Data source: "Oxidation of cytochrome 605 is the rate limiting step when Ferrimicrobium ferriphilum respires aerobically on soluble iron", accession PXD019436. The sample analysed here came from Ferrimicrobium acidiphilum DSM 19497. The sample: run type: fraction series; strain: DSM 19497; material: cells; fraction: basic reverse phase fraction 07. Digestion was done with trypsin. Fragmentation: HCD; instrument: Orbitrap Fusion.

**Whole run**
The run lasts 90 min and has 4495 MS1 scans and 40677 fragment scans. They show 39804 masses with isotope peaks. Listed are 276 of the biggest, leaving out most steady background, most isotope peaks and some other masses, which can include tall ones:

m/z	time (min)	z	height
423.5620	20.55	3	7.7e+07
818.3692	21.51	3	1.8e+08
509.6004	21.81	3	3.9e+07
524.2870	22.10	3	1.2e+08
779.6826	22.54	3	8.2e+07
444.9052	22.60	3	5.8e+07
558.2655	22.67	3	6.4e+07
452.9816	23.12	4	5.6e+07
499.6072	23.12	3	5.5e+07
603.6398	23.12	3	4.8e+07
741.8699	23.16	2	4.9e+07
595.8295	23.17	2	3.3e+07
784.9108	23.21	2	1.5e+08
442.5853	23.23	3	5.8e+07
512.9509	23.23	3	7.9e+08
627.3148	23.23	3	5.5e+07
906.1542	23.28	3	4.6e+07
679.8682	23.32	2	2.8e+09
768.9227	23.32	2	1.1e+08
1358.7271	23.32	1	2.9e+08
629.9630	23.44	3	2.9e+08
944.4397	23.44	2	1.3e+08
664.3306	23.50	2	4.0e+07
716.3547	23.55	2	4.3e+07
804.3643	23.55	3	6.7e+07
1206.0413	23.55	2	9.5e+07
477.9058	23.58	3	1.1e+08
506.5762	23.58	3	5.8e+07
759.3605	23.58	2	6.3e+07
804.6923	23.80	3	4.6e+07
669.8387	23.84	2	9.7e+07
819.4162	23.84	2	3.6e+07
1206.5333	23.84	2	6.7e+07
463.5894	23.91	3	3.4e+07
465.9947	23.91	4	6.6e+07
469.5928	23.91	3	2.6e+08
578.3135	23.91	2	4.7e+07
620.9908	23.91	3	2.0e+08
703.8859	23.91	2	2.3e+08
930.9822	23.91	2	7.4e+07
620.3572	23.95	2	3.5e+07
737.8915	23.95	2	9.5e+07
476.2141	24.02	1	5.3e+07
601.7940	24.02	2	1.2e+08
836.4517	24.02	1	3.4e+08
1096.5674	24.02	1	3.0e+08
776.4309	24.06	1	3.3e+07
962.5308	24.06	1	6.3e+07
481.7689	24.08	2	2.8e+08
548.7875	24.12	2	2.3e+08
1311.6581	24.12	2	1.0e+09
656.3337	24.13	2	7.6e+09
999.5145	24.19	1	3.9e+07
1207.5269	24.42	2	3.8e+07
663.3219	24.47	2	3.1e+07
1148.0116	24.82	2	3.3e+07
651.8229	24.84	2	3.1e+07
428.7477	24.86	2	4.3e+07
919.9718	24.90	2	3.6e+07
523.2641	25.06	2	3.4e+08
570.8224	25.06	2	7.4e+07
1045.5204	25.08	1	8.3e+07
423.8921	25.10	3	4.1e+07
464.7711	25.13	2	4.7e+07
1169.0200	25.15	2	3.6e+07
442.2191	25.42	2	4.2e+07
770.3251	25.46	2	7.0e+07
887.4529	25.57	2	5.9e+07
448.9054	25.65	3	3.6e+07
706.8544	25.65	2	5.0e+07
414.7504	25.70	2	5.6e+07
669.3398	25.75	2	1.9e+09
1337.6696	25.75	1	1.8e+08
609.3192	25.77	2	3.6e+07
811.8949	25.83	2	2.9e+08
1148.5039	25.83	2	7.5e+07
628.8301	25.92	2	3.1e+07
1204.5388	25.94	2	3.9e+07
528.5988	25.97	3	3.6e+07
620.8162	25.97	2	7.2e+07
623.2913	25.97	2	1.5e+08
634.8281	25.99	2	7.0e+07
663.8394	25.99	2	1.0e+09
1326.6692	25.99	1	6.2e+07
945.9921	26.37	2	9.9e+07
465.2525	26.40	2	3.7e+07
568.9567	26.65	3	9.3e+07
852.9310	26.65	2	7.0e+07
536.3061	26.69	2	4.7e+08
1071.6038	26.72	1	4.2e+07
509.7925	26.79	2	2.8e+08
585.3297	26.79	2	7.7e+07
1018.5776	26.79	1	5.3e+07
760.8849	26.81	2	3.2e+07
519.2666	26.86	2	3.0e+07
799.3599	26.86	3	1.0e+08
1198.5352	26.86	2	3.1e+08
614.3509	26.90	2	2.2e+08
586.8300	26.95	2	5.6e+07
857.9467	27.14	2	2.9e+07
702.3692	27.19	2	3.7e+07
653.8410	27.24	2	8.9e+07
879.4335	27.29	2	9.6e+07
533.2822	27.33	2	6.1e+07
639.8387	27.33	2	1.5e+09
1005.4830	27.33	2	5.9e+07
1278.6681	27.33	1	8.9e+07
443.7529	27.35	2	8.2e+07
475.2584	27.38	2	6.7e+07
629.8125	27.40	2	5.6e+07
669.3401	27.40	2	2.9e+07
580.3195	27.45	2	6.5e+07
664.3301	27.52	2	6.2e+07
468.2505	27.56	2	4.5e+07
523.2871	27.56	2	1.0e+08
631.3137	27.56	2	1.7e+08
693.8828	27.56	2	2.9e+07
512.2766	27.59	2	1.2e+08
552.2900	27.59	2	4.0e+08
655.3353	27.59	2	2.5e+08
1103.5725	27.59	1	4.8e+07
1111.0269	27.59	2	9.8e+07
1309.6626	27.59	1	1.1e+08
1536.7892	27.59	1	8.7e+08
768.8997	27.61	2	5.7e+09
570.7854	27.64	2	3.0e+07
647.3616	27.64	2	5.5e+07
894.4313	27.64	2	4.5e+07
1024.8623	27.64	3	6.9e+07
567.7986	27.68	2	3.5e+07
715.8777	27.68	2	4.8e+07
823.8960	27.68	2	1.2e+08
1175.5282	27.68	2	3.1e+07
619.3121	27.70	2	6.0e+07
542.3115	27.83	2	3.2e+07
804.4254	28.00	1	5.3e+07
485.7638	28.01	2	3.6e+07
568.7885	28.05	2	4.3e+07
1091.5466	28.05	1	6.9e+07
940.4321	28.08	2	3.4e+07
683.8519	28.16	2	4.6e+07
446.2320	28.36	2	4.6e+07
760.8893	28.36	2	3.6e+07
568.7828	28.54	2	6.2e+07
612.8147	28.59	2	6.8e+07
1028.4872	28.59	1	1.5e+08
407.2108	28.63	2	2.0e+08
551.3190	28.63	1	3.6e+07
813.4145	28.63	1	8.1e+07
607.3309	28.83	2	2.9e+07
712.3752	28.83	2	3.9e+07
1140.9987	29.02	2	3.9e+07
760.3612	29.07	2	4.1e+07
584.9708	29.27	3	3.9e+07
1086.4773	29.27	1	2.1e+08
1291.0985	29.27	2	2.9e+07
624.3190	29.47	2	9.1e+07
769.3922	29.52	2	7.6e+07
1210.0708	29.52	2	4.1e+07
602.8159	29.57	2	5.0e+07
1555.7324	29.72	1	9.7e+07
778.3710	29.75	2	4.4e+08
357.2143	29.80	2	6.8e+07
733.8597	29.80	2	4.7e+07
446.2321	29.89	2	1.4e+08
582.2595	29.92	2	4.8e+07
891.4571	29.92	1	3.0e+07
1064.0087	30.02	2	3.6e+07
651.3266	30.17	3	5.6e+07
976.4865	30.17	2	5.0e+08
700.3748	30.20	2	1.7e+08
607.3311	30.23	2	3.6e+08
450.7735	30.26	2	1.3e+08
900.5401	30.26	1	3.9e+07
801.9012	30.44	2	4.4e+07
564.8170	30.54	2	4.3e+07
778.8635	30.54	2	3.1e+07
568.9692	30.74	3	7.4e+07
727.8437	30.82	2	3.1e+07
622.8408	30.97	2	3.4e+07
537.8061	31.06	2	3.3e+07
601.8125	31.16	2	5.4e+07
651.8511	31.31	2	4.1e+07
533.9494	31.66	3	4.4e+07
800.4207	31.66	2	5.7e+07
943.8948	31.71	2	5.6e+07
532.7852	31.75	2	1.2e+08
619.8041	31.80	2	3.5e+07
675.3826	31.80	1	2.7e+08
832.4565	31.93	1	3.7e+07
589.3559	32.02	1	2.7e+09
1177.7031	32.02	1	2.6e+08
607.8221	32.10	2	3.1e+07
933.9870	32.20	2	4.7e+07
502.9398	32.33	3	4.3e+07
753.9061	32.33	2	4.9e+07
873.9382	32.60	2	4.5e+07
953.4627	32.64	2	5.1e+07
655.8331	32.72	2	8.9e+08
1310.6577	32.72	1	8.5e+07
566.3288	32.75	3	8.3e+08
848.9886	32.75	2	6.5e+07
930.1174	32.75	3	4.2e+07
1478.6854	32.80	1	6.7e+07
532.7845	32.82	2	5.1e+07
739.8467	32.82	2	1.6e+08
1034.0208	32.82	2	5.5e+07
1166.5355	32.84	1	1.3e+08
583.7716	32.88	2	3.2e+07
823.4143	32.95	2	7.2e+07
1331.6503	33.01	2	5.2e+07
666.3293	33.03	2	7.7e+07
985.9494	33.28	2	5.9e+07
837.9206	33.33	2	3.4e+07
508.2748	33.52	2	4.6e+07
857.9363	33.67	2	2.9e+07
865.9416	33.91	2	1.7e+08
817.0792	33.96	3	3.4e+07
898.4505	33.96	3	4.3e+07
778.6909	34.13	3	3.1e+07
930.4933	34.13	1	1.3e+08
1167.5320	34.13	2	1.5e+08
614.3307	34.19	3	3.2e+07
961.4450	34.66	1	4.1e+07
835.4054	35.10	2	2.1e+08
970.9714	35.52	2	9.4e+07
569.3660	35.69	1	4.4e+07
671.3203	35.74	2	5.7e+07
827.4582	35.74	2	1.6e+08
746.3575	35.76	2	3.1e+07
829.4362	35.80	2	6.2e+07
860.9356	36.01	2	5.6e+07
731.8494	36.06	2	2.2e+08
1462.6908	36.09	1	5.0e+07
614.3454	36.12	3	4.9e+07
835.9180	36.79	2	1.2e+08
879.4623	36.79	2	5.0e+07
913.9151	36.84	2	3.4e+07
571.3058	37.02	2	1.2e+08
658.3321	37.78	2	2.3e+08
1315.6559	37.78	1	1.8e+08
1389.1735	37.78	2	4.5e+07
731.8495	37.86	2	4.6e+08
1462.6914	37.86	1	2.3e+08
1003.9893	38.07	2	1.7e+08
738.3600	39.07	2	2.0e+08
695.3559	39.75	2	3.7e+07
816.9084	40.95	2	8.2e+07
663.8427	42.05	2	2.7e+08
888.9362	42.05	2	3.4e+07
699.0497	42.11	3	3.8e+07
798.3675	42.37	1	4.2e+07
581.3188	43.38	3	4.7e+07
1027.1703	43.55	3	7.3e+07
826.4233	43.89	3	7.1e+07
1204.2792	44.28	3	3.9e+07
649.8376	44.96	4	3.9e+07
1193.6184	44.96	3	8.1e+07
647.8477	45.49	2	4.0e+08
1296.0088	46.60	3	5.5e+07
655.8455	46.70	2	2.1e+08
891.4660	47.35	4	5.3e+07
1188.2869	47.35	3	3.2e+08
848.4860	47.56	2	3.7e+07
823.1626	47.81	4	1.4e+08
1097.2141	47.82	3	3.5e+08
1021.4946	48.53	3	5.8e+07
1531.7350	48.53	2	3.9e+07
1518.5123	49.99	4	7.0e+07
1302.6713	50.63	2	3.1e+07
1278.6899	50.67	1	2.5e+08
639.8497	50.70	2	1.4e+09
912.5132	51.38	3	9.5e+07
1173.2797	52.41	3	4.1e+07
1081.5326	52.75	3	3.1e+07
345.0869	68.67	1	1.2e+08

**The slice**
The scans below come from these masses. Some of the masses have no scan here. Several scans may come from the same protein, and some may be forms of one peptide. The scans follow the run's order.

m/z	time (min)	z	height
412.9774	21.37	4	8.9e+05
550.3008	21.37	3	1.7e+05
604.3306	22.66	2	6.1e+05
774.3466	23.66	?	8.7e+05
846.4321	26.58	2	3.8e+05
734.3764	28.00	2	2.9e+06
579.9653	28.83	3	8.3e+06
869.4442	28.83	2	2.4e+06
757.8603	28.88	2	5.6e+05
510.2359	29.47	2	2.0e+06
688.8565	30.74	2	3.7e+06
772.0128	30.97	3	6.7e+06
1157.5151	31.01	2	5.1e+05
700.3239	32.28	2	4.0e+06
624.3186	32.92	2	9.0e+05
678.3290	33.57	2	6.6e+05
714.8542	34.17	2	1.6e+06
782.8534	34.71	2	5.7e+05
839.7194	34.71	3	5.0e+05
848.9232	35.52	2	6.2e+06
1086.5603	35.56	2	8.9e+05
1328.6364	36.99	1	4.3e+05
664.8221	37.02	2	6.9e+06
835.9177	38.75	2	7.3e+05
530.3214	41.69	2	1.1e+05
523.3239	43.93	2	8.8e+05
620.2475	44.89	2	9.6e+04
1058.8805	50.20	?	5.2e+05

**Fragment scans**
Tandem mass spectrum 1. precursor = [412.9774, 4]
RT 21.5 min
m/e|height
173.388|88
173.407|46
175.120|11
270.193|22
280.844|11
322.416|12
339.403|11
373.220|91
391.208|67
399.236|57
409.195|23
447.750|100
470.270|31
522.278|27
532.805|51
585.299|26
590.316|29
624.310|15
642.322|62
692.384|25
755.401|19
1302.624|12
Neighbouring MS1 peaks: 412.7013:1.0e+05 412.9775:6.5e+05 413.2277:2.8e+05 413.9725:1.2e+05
Fragment annotation: 175.120 (y1), 373.220 (y3), 391.208 (y6++), 447.750 (y7++), 532.805 (y9++), 590.316 (y10++), 270.193 (b2), 399.236 (b3), 470.270 (b4), 585.299 (b5), 642.322 (b6), 755.401 (b7), 624.310 (b6-H2O), 409.195 (internal-HRD), 522.278 (internal-IHRD)
Likeliest peptide: RLEADGLIHRDPTR, probability 0.99

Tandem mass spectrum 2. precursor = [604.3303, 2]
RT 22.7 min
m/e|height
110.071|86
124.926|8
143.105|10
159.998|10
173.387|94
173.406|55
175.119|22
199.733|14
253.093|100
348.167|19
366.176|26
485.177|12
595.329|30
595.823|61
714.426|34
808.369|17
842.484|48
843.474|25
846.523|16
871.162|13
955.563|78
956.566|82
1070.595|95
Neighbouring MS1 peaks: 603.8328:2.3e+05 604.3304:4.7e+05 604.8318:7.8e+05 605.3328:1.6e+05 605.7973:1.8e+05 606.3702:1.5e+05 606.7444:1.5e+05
Fragment annotation: 175.119 (y1), 714.426 (y6), 842.484 (y7), 955.563 (y8), 1070.595 (y9), 253.093 (b2), 366.176 (b3), 348.167 (b3-H2O), 595.329 (precursor-H2O++), 595.823 (precursor-NH3++), 110.071 (imm. H), 956.566 (y8 isotope)
Likeliest peptide: HDLQQNALLR, probability 0.99

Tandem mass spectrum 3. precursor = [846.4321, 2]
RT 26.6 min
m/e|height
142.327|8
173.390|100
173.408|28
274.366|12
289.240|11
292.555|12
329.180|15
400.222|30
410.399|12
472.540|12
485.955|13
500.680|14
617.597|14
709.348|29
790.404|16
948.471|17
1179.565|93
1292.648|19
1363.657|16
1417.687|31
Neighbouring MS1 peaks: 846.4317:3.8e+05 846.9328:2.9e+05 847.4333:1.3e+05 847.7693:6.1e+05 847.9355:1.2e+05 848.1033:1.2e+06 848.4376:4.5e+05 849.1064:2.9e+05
Fragment annotation: 790.404 (y8), 948.471 (y10), 1179.565 (y13), 1292.648 (y14), 1363.657 (y15), 329.180 (b3), 400.222 (b4)
Likeliest peptide: SLQAIGSSGTGASAESLR, probability 0.90

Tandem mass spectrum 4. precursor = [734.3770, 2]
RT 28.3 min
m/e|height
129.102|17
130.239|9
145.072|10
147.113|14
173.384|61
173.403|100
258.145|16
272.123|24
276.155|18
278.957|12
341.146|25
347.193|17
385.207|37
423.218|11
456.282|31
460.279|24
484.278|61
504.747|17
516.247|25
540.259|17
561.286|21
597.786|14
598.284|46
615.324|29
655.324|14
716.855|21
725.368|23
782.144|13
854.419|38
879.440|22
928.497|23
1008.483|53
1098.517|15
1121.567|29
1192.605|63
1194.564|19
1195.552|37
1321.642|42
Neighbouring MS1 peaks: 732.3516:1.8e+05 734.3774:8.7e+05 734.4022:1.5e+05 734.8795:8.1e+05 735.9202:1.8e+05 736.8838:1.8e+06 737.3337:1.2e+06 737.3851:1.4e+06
Fragment annotation: 147.113 (y1), 276.155 (y2), 347.193 (y3), 460.279 (y4), 928.497 (y8), 540.259 (b4), 879.440 (b7), 1008.483 (b8), 504.747 (b8++), 1121.567 (b9), 561.286 (b9++), 1192.605 (b10), 1321.642 (b11), 129.102 (y1-H2O), 258.145 (y2-H2O), 725.368 (precursor-H2O++)
Likeliest peptide: YRGYPIEQ[Deamidated]LAEK, probability 0.99

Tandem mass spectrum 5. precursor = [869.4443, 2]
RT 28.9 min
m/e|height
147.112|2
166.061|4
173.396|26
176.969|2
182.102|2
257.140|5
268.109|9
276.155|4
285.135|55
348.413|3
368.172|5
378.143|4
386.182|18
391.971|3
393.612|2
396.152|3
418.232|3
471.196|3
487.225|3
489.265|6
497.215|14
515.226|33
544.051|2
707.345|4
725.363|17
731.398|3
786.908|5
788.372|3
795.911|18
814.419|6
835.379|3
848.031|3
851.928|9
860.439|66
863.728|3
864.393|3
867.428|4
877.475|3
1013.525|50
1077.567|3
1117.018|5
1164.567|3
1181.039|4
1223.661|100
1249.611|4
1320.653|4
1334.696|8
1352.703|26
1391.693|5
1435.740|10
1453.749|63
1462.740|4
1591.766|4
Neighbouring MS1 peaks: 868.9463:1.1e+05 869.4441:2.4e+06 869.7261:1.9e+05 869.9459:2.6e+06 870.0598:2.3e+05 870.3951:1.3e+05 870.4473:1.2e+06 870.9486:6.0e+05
Fragment annotation: 147.112 (y1), 276.155 (y2), 418.232 (y4), 489.265 (y5), 731.398 (y7), 1013.525 (y10), 1223.661 (y12), 1352.703 (y13), 1453.749 (y14), 795.911 (y15++), 285.135 (b2), 386.182 (b3), 515.226 (b4), 725.363 (b6), 1249.611 (b11), 1320.653 (b12), 1391.693 (b13), 1462.740 (b14), 1591.766 (b15), 1334.696 (y13-H2O), 1435.740 (y14-H2O), 786.908 (y15-H2O++), 368.172 (b3-H2O), 497.215 (b4-H2O), 707.345 (b6-H2O), 257.140 (a2), 860.439 (precursor-H2O++)
Likeliest peptide: FHTEPIPANLEAAAEK, probability 0.99

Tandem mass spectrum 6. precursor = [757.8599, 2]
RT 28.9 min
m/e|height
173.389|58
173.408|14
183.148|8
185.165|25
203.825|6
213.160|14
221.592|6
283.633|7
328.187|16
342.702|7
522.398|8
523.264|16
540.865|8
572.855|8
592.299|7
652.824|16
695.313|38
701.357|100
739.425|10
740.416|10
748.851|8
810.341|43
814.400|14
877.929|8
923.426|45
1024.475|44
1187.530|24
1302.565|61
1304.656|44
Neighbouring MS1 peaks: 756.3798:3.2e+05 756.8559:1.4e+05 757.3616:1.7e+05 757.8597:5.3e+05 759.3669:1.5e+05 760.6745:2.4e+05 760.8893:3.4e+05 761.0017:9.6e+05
Fragment annotation: 523.264 (y4), 695.313 (y6), 810.341 (y7), 923.426 (y8), 1024.475 (y9), 1187.530 (y10), 1302.565 (y11), 213.160 (b2), 328.187 (b3), 592.299 (b5), 185.165 (a2), 748.851 (precursor-H2O++)
Likeliest peptide: VIDYTIDGDGQYR, probability 0.99

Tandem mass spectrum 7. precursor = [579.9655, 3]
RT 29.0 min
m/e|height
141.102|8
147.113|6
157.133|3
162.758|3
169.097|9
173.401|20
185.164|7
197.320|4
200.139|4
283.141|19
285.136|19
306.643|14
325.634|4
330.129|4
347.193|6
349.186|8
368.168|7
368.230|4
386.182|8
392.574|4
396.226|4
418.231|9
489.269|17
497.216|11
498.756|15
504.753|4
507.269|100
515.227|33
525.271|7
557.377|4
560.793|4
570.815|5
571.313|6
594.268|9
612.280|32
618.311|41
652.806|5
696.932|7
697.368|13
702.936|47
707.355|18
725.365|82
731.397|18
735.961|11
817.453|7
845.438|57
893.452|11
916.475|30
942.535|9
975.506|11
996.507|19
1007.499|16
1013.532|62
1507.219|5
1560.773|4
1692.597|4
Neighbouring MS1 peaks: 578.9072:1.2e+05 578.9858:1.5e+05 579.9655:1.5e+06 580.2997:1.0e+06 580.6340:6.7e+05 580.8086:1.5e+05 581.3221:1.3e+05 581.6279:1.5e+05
Same neutral mass as scan 5, at another charge and at about the same time. Shared peaks include scan 5's b3, b4, b6, y1, y4, y5, y7 and y10.
Fragment annotation: 147.113 (y1), 347.193 (y3), 418.231 (y4), 489.269 (y5), 618.311 (y6), 731.397 (y7), 845.438 (y8), 916.475 (y9), 1013.532 (y10), 507.269 (y10++), 285.136 (b2), 386.182 (b3), 515.227 (b4), 612.280 (b5), 306.643 (b5++), 725.365 (b6), 893.452 (b8), 1007.499 (b9), 560.793 (b10++), 996.507 (y10-NH3), 498.756 (y10-NH3++), 497.216 (b4-H2O), 594.268 (b5-H2O), 707.355 (b6-H2O), 697.368 (a6), 141.102 (internal-PA-CO), 169.097 (internal-PA), 283.141 (internal-PAN), 396.226 (internal-IPAN), 525.271 (internal-PANLE)
Likeliest peptide: FHTEPIPANLEAAAEK, probability 0.99

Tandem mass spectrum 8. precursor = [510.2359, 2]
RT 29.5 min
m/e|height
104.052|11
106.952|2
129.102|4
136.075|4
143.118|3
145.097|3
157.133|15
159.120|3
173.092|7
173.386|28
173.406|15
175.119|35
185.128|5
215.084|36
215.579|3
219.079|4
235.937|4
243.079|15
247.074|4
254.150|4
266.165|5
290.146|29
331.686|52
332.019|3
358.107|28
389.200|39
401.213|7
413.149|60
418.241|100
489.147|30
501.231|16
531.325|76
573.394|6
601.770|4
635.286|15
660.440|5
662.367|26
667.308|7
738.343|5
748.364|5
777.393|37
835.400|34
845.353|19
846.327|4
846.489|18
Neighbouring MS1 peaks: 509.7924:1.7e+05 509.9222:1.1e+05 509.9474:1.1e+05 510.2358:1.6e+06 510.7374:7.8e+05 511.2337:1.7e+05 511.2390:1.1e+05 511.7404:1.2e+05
Fragment annotation: 175.119 (y1), 290.146 (y2), 418.241 (y3), 531.325 (y4), 266.165 (y4++), 662.367 (y5), 331.686 (y5++), 777.393 (y6), 389.200 (y6++), 243.079 (b2), 358.107 (b3), 489.147 (b4), 845.353 (b7), 401.213 (y3-NH3), 215.084 (a2), 501.231 (precursor-H2O++), 219.079 (internal-DM-CO), 247.074 (internal-DM), 104.052 (imm. M)
Likeliest peptide: C[Pyro-carbamidomethyl]VDMIKDR, probability 0.75 or something unlisted, probability 0.25

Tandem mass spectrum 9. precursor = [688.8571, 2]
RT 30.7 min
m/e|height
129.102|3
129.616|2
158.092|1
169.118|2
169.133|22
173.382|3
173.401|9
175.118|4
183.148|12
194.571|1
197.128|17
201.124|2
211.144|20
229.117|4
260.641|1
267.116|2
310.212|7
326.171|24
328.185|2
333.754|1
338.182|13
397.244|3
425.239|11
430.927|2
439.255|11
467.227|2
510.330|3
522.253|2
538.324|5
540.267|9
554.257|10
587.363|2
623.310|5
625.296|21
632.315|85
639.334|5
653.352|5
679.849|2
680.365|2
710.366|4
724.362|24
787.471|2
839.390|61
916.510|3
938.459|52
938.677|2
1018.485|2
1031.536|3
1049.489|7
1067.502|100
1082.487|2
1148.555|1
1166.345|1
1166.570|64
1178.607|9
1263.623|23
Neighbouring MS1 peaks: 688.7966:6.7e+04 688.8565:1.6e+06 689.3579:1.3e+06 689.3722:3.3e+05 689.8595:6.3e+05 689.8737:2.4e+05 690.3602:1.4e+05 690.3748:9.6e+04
Fragment annotation: 175.118 (y1), 338.182 (y2), 467.227 (y3), 554.257 (y4), 625.296 (y5), 724.362 (y6), 839.390 (y7), 938.459 (y8), 1067.502 (y9), 1166.570 (y10), 1263.623 (y11), 632.315 (y11++), 211.144 (b2), 310.212 (b3), 439.255 (b4), 538.324 (b5), 653.352 (b6), 158.092 (y1-NH3), 1049.489 (y9-H2O), 1148.555 (y10-H2O), 623.310 (y11-H2O++), 183.148 (a2), 510.330 (a5), 679.849 (precursor-H2O++), 169.133 (internal-PV-CO), 197.128 (internal-PV), 201.124 (internal-VE-CO), 229.117 (internal-VE), 326.171 (internal-PVE), 328.185 (internal-VEV), 425.239 (internal-PVEV), 540.267 (internal-PVEVD), 639.334 (internal-PVEVDV)
Likeliest peptide: IPVEVDVASEYR, probability 0.99
Looks chimeric with: AKFDETVELAVR, charge 2, m/z 689.37; its peaks: 787.471 (y7), 916.510 (y8), 1031.536 (y9), 1178.607 (y10)

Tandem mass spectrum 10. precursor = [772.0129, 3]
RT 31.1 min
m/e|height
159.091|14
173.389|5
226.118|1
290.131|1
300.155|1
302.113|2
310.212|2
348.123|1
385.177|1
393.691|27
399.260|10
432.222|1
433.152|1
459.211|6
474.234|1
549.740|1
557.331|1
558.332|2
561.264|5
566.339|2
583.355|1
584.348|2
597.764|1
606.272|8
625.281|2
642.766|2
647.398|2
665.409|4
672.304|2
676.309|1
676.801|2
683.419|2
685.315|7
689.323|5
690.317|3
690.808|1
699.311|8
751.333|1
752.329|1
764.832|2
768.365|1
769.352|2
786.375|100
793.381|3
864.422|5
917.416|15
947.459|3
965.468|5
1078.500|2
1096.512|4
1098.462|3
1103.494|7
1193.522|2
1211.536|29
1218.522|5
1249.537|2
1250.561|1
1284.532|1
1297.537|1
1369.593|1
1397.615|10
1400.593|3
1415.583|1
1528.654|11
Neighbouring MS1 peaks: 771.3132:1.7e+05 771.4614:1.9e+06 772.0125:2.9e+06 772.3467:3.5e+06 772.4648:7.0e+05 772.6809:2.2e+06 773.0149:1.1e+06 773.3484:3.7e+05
Fragment annotation: 432.222 (y3), 561.264 (y4), 689.323 (y5), 786.375 (y6), 393.691 (y6++), 917.416 (y7), 459.211 (y7++), 1103.494 (y8), 1218.522 (y9), 300.155 (b3), 793.381 (b8), 864.422 (b9), 965.468 (b10), 1096.512 (b11), 1211.536 (b12), 606.272 (b12++), 1397.615 (b13), 699.311 (b13++), 1528.654 (b14), 764.832 (b14++), 768.365 (y6-H2O), 769.352 (y6-NH3), 385.177 (y6-NH3++), 752.329 (y12-H2O++), 947.459 (b10-H2O), 474.234 (b10-H2O++), 1078.500 (b11-H2O), 1193.522 (b12-H2O), 226.118 (internal-PQ), 302.113 (internal-DW), 348.123 (internal-TMD), 433.152 (internal-MDW), 159.091 (imm. W)
Likeliest peptide: IGEVHEGAATMDWMPQEQER, probability 0.99

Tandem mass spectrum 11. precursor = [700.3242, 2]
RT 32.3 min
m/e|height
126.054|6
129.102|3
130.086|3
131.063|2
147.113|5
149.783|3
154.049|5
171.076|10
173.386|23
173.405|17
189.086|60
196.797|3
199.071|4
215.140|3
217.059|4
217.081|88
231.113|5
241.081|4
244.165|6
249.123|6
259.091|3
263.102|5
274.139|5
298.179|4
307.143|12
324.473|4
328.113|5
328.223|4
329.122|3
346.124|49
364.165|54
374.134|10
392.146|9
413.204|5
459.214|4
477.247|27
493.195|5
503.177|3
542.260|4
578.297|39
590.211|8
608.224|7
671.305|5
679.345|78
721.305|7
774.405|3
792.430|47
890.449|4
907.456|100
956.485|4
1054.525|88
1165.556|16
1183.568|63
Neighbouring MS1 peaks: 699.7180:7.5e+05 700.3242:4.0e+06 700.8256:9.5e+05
Fragment annotation: 147.113 (y1), 307.143 (y2), 364.165 (y3), 477.247 (y4), 578.297 (y5), 679.345 (y6), 792.430 (y7), 907.456 (y8), 1054.525 (y9), 1183.568 (y10), 217.081 (b2), 346.124 (b3), 493.195 (b4), 608.224 (b5), 721.305 (b6), 129.102 (y1-H2O), 130.086 (y1-NH3), 1165.556 (y10-H2O), 199.071 (b2-H2O), 328.113 (b3-H2O), 590.211 (b5-H2O), 189.086 (a2), 215.140 (internal-LT), 241.081 (internal-EE-H2O), 259.091 (internal-EE), 263.102 (internal-FD), 374.134 (internal-EFD-H2O), 392.146 (internal-EFD)
Likeliest peptide: SEEFDLTTIGC[Carbamidomethyl]K, probability 0.99

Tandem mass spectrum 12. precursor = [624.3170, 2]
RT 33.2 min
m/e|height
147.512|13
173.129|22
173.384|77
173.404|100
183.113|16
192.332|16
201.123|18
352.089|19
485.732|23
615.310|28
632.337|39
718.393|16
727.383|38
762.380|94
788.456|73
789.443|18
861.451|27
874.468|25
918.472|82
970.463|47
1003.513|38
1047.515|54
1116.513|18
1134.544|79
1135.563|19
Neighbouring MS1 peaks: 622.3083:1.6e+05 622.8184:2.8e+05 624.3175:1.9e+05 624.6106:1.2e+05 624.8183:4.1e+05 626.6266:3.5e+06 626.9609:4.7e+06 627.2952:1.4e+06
Fragment annotation: 615.310 (y5), 762.380 (y6), 861.451 (y7), 918.472 (y8), 1047.515 (y9), 1134.544 (y10), 201.123 (b2), 183.113 (b2-H2O), 173.129 (a2)
Likeliest peptide: LSEGVFRPDDL, probability 0.99

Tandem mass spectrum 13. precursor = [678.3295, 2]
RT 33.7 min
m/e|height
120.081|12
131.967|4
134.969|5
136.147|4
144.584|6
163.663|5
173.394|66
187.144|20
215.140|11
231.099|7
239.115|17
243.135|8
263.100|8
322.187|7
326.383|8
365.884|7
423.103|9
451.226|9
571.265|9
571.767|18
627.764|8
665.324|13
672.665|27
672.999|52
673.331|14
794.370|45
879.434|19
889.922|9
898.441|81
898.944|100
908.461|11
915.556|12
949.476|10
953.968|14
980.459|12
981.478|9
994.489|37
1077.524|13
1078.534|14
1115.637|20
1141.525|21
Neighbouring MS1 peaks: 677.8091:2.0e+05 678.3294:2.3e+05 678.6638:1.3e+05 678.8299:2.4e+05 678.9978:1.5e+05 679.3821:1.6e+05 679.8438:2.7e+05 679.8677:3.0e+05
Fragment annotation: 451.226 (y3), 665.324 (y5), 794.370 (y6), 994.489 (y8), 1141.525 (y9), 571.265 (y9++), 215.140 (b2), 1077.524 (y9-CH4SO), 673.331 (b6-H2O), 187.144 (a2), 120.081 (imm. F), 1078.534 (y9-CH4SO isotope)
Likeliest peptide: TLM[Oxidation]SIEVDFER, probability 0.99

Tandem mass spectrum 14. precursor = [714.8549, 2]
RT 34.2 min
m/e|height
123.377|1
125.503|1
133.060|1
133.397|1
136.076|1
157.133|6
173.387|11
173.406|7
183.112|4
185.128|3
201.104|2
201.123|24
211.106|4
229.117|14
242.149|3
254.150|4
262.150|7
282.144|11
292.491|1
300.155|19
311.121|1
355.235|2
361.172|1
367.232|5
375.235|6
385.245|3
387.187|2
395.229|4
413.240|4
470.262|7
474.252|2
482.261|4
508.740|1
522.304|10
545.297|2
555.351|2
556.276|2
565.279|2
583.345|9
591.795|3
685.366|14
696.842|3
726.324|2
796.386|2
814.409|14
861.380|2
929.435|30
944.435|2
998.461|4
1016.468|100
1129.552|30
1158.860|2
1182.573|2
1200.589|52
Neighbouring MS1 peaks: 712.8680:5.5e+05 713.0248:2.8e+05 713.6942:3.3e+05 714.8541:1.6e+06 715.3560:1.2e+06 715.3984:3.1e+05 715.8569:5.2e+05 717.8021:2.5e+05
Fragment annotation: 262.150 (y2), 375.235 (y3), 522.304 (y4), 685.366 (y5), 814.409 (y6), 929.435 (y7), 1016.468 (y8), 508.740 (y8++), 1129.552 (y9), 565.279 (y9++), 1200.589 (y10), 229.117 (b2), 300.155 (b3), 413.240 (b4), 998.461 (y8-H2O), 556.276 (y9-H2O++), 1182.573 (y10-H2O), 591.795 (y10-H2O++), 211.106 (b2-H2O), 282.144 (b3-H2O), 395.229 (b4-H2O), 482.261 (b5-H2O), 726.324 (b7-H2O), 201.123 (a2), 385.245 (a4), 157.133 (internal-AL-CO), 185.128 (internal-AL), 387.187 (internal-ALSD), 136.076 (imm. Y)
Likeliest peptide: EVALSDEYFISR, probability 0.99

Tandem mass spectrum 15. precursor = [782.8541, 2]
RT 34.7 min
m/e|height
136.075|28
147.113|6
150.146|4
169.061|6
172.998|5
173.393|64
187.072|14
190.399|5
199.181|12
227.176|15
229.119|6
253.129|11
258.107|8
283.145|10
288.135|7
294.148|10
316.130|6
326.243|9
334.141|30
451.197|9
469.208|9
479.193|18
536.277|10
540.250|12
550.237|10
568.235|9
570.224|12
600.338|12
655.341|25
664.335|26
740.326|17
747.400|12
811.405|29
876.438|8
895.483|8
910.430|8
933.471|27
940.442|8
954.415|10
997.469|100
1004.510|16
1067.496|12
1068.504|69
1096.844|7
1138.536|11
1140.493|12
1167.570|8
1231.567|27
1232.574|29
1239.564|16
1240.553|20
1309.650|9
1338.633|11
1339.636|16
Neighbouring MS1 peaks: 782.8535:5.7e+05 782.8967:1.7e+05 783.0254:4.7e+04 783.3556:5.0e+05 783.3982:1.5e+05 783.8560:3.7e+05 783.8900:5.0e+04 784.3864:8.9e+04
Fragment annotation: 147.113 (y1), 294.148 (y2), 536.277 (y4), 664.335 (y6), 811.405 (y7), 940.442 (y8), 997.469 (y9), 1068.504 (y10), 1231.567 (y11), 187.072 (b2), 334.141 (b3), 568.235 (b5), 600.338 (y6-CH4SO), 747.400 (y7-CH4SO), 933.471 (y9-CH4SO), 1004.510 (y10-CH4SO), 1167.570 (y11-CH4SO), 169.061 (b2-H2O), 316.130 (b3-H2O), 479.193 (b4-H2O), 550.237 (b5-H2O), 540.250 (a5), 258.107 (internal-AGE), 136.075 (imm. Y), 1232.574 (y11 isotope)
Likeliest peptide: EGFYAGEFGAELM[Oxidation]K, probability 0.99

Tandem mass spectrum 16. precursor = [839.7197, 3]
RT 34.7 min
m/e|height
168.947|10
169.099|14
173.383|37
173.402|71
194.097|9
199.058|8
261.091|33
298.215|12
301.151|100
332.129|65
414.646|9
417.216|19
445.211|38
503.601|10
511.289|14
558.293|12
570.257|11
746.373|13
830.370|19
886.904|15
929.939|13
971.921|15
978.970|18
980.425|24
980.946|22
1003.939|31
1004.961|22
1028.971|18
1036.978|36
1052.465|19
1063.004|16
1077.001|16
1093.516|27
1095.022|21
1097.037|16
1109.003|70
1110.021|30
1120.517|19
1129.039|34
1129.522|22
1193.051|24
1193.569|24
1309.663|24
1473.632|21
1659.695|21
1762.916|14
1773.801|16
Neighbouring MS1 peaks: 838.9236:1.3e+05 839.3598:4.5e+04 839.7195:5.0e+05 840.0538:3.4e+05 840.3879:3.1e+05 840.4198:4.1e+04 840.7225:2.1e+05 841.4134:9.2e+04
Fragment annotation: 301.151 (y3), 511.289 (y5), 1773.801 (y16), 980.425 (y17++), 1036.978 (y18++), 1093.516 (y19++), 1129.039 (y20++), 1193.569 (y21++), 261.091 (b2), 332.129 (b3), 445.211 (b4), 558.293 (b5), 1003.939 (b17++), 1052.465 (b18++), 1109.003 (b19++), 1193.051 (b21++), 971.921 (y17-NH3++), 1097.037 (y20-CH4SO++), 1120.517 (y20-NH3++), 417.216 (a4), 169.099 (internal-PA), 298.215 (internal-AII)
Likeliest peptide: MEAIIWDEGM[Oxidation]GDKFHTEPIPAN, probability 0.75 or MEAIIW[Oxidation]DEGMGDKFHTEPIPAN, probability 0.15 or something unlisted, probability 0.10

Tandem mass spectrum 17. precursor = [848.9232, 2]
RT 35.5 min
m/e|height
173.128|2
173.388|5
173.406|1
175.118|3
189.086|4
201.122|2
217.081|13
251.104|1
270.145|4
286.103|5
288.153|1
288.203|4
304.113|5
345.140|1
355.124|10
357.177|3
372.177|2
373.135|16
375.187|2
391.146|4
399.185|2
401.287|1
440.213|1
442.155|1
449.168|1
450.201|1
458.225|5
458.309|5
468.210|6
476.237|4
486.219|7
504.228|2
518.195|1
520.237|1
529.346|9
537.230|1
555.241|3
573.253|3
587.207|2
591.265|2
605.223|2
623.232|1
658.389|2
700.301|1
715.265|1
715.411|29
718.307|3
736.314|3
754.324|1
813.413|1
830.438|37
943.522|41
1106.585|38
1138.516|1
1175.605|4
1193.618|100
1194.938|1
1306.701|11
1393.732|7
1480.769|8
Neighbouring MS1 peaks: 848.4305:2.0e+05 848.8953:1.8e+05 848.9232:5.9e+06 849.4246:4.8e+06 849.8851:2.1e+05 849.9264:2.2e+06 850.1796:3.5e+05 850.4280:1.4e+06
Fragment annotation: 175.118 (y1), 288.203 (y2), 401.287 (y3), 458.309 (y4), 529.346 (y5), 658.389 (y6), 715.411 (y7), 830.438 (y8), 943.522 (y9), 1106.585 (y10), 1193.618 (y11), 1306.701 (y12), 1393.732 (y13), 1480.769 (y14), 217.081 (b2), 304.113 (b3), 391.146 (b4), 504.228 (b5), 591.265 (b6), 754.324 (b7), 813.413 (y8-NH3), 1175.605 (y11-H2O), 286.103 (b3-H2O), 373.135 (b4-H2O), 486.219 (b5-H2O), 573.253 (b6-H2O), 736.314 (b7-H2O), 189.086 (a2), 476.237 (a5), 173.128 (internal-SI-CO), 201.122 (internal-SI), 251.104 (internal-SY), 270.145 (internal-SSI-H2O), 288.153 (internal-SSI), 375.187 (internal-SSIS)
Likeliest peptide: SESSISYLDGEAGILR, probability 0.99

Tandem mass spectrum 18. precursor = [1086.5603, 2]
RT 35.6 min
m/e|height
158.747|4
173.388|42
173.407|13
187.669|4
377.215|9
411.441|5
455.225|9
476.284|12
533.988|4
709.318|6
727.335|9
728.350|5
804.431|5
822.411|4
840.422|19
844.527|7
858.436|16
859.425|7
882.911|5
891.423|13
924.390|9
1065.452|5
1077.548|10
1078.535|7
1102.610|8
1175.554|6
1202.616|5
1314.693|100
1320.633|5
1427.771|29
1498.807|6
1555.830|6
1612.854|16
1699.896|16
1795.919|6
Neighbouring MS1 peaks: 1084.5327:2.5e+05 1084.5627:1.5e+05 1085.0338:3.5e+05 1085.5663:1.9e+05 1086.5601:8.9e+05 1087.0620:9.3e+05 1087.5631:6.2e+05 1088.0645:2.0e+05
Fragment annotation: 377.215 (y3), 476.284 (y4), 844.527 (y8), 1102.610 (y10), 1314.693 (y12), 1427.771 (y13), 1498.807 (y14), 1555.830 (y15), 1612.854 (y16), 1699.896 (y17), 858.436 (b11), 1795.919 (b20), 455.225 (b6-H2O), 727.335 (b10-H2O), 840.422 (b11-H2O), 1077.548 (precursor-H2O++)
Likeliest peptide: GSGTGLSGGALPDEEGVLVVTTR, probability 0.90

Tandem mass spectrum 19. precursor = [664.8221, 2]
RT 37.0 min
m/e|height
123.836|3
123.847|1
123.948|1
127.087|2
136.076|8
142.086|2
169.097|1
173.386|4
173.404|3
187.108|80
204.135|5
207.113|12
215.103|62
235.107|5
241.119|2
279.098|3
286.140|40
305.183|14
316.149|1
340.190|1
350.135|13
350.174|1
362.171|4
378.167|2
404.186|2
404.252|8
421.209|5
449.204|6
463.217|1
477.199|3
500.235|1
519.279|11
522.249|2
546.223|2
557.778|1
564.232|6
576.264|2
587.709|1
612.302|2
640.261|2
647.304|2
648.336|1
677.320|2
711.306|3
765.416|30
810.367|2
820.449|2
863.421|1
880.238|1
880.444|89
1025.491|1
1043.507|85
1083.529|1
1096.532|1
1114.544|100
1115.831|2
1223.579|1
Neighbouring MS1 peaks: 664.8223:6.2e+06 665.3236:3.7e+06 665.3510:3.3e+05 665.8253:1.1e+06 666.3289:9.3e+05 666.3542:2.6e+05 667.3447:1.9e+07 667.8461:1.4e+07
Fragment annotation: 204.135 (y2), 305.183 (y3), 404.252 (y4), 519.279 (y5), 765.416 (y7), 880.444 (y8), 1043.507 (y9), 1114.544 (y10), 557.778 (y10++), 215.103 (b2), 286.140 (b3), 449.204 (b4), 564.232 (b5), 810.367 (b7), 648.336 (y6-H2O), 863.421 (y8-NH3), 1025.491 (y9-H2O), 1096.532 (y10-H2O), 546.223 (b5-H2O), 187.108 (a2), 421.209 (a4), 207.113 (internal-AY-CO), 235.107 (internal-AY), 279.098 (internal-YD), 316.149 (internal-DVT), 350.135 (internal-AYD), 362.171 (internal-DVF), 378.167 (internal-YDV), 463.217 (internal-FDVT), 477.199 (internal-DVFD), 136.076 (imm. Y)
Likeliest peptide: N[Deamidated]VAYDVFDVTGK, probability 0.98

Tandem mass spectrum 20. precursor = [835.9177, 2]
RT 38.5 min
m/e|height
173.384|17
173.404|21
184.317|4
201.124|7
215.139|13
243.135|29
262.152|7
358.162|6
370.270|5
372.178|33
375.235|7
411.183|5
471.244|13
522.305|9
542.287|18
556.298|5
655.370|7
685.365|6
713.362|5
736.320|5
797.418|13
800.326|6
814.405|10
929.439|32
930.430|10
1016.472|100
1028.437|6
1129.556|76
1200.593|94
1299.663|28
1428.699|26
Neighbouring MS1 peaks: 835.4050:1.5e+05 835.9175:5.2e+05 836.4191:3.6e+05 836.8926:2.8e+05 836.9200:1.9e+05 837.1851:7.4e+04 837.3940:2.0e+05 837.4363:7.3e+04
Relative to scan 14, the neutral mass is about 242.13 Da heavier. Shared peaks include scan 14's y3, y4, y5, y6, y7, y8, y9 and y10. Moved by the same mass: scan 14's b2 to 471.244 (b4 here), b3 to 542.287 (b5 here), b4 to 655.370 (b6 here).
Fragment annotation: 262.152 (y2), 375.235 (y3), 522.305 (y4), 685.365 (y5), 814.405 (y6), 929.439 (y7), 1016.472 (y8), 1129.556 (y9), 1200.593 (y10), 1299.663 (y11), 1428.699 (y12), 243.135 (b2), 372.178 (b3), 471.244 (b4), 542.287 (b5), 655.370 (b6), 215.139 (a2), 201.124 (internal-LS), 358.162 (internal-EEV)
Likeliest peptide: LEEVALSDEYFISR, probability 0.99

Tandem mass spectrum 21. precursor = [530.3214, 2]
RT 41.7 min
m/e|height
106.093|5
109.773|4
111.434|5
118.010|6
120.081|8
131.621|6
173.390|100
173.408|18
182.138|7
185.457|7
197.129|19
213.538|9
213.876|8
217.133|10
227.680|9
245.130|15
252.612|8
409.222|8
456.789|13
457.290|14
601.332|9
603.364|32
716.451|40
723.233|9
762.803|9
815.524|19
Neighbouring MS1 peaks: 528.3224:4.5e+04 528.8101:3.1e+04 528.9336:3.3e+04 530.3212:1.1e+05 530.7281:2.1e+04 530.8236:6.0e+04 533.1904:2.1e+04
Fragment annotation: 603.364 (y5), 716.451 (y6), 815.524 (y7), 456.789 (y8++), 245.130 (b2), 457.290 (b4), 217.133 (a2), 120.081 (imm. F)
Likeliest peptide: FPVLFAIPR, probability 0.99

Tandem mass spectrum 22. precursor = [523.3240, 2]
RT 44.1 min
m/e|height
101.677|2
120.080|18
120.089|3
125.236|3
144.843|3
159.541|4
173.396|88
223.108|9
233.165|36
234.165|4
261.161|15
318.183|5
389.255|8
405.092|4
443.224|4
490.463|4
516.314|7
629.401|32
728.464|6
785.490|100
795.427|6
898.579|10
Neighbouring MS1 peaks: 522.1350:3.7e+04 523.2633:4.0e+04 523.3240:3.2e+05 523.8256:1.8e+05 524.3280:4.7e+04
Fragment annotation: 516.314 (y4), 629.401 (y5), 728.464 (y6), 785.490 (y7), 898.579 (y8), 261.161 (b2), 318.183 (b3), 233.165 (a2), 120.080 (imm. F)
Likeliest peptide: FLGVIDLLR, probability 0.99

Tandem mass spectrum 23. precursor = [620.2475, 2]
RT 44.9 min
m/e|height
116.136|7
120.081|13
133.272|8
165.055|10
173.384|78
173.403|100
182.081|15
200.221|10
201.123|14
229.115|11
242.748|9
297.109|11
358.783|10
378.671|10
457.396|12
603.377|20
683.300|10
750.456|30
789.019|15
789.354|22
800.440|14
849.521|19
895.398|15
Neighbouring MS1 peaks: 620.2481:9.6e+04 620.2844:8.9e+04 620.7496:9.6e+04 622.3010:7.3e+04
Fragment annotation: no ion series assigned
Likeliest peptide: none found

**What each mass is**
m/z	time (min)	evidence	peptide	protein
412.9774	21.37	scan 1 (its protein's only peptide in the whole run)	RLEADGLIHRDPTR	lexA (rests on one peptide)
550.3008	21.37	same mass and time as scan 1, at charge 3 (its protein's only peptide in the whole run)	RLEADGLIHRDPTR	lexA (rests on one peptide)
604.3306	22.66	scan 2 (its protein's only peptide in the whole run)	HDLQQNALLR	davT2 (rests on one peptide)
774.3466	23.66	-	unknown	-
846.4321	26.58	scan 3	SLQAIGSSGTGASAESLR	ywrD
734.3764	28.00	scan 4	YRGYPIEQ[Deamidated]LAEK	aarA
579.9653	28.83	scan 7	FHTEPIPANLEAAAEK	fusA2
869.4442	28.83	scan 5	FHTEPIPANLEAAAEK	fusA2
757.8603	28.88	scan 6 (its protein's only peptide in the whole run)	VIDYTIDGDGQYR	Transposase DDE domain protein (A0A0D8FRB5) (rests on one peptide)
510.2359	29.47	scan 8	C[Pyro-carbamidomethyl]VDMIKDR (uncertain)	fusA2, if the peptide is right
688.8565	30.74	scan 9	IPVEVDVASEYR	glmS
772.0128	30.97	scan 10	IGEVHEGAATMDWMPQEQER	fusA2
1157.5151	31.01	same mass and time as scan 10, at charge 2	IGEVHEGAATMDWMPQEQER	fusA2
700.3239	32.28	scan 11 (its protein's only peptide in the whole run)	SEEFDLTTIGC[Carbamidomethyl]K	TIGR04255 family protein (A0A0D8FWV6) (rests on one peptide)
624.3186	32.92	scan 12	LSEGVFRPDDL	ywrD
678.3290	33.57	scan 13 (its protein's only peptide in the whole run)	TLM[Oxidation]SIEVDFER	sucB (rests on one peptide)
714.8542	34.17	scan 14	EVALSDEYFISR	aarA
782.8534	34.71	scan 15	EGFYAGEFGAELM[Oxidation]K	ywrD
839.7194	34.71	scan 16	MEAIIWDEGM[Oxidation]GDKFHTEPIPAN (site uncertain)	fusA2
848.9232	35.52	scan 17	SESSISYLDGEAGILR	aarA
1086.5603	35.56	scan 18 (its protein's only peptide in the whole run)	GSGTGLSGGALPDEEGVLVVTTR	Putative FAD-linked oxidoreductase (A0A0D8FUV2) (rests on one peptide)
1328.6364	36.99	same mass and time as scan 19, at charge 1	N[Deamidated]VAYDVFDVTGK	aarA
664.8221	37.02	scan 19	N[Deamidated]VAYDVFDVTGK	aarA
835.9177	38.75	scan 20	LEEVALSDEYFISR	aarA
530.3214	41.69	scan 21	FPVLFAIPR	aarA
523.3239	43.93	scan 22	FLGVIDLLR	fusA2
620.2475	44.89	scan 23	unknown	-
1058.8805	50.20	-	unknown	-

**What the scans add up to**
- Scans 3, 12 and 15: 3 peptides of Putative gamma-glutamyltransferase YwrD (ywrD, A0A0D8FZ09). These scans cover residues 84-101 and 206-230 of its 528 residues.
- Scans 4, 14, 17, 19, 20 and 21: 6 peptides of Citrate synthase (aarA, A0A0D8FWD8). These scans cover residues 50-77, 317-328, 338-351 and 375-383 of its 422 residues.
- Scans 5, 7, 10, 16 and 22: 4 peptides of Elongation factor G (fusA2, A0A0D8FXL9). These scans cover residues 42-61 and 174-211 of its 695 residues. Scan 8 may belong here too.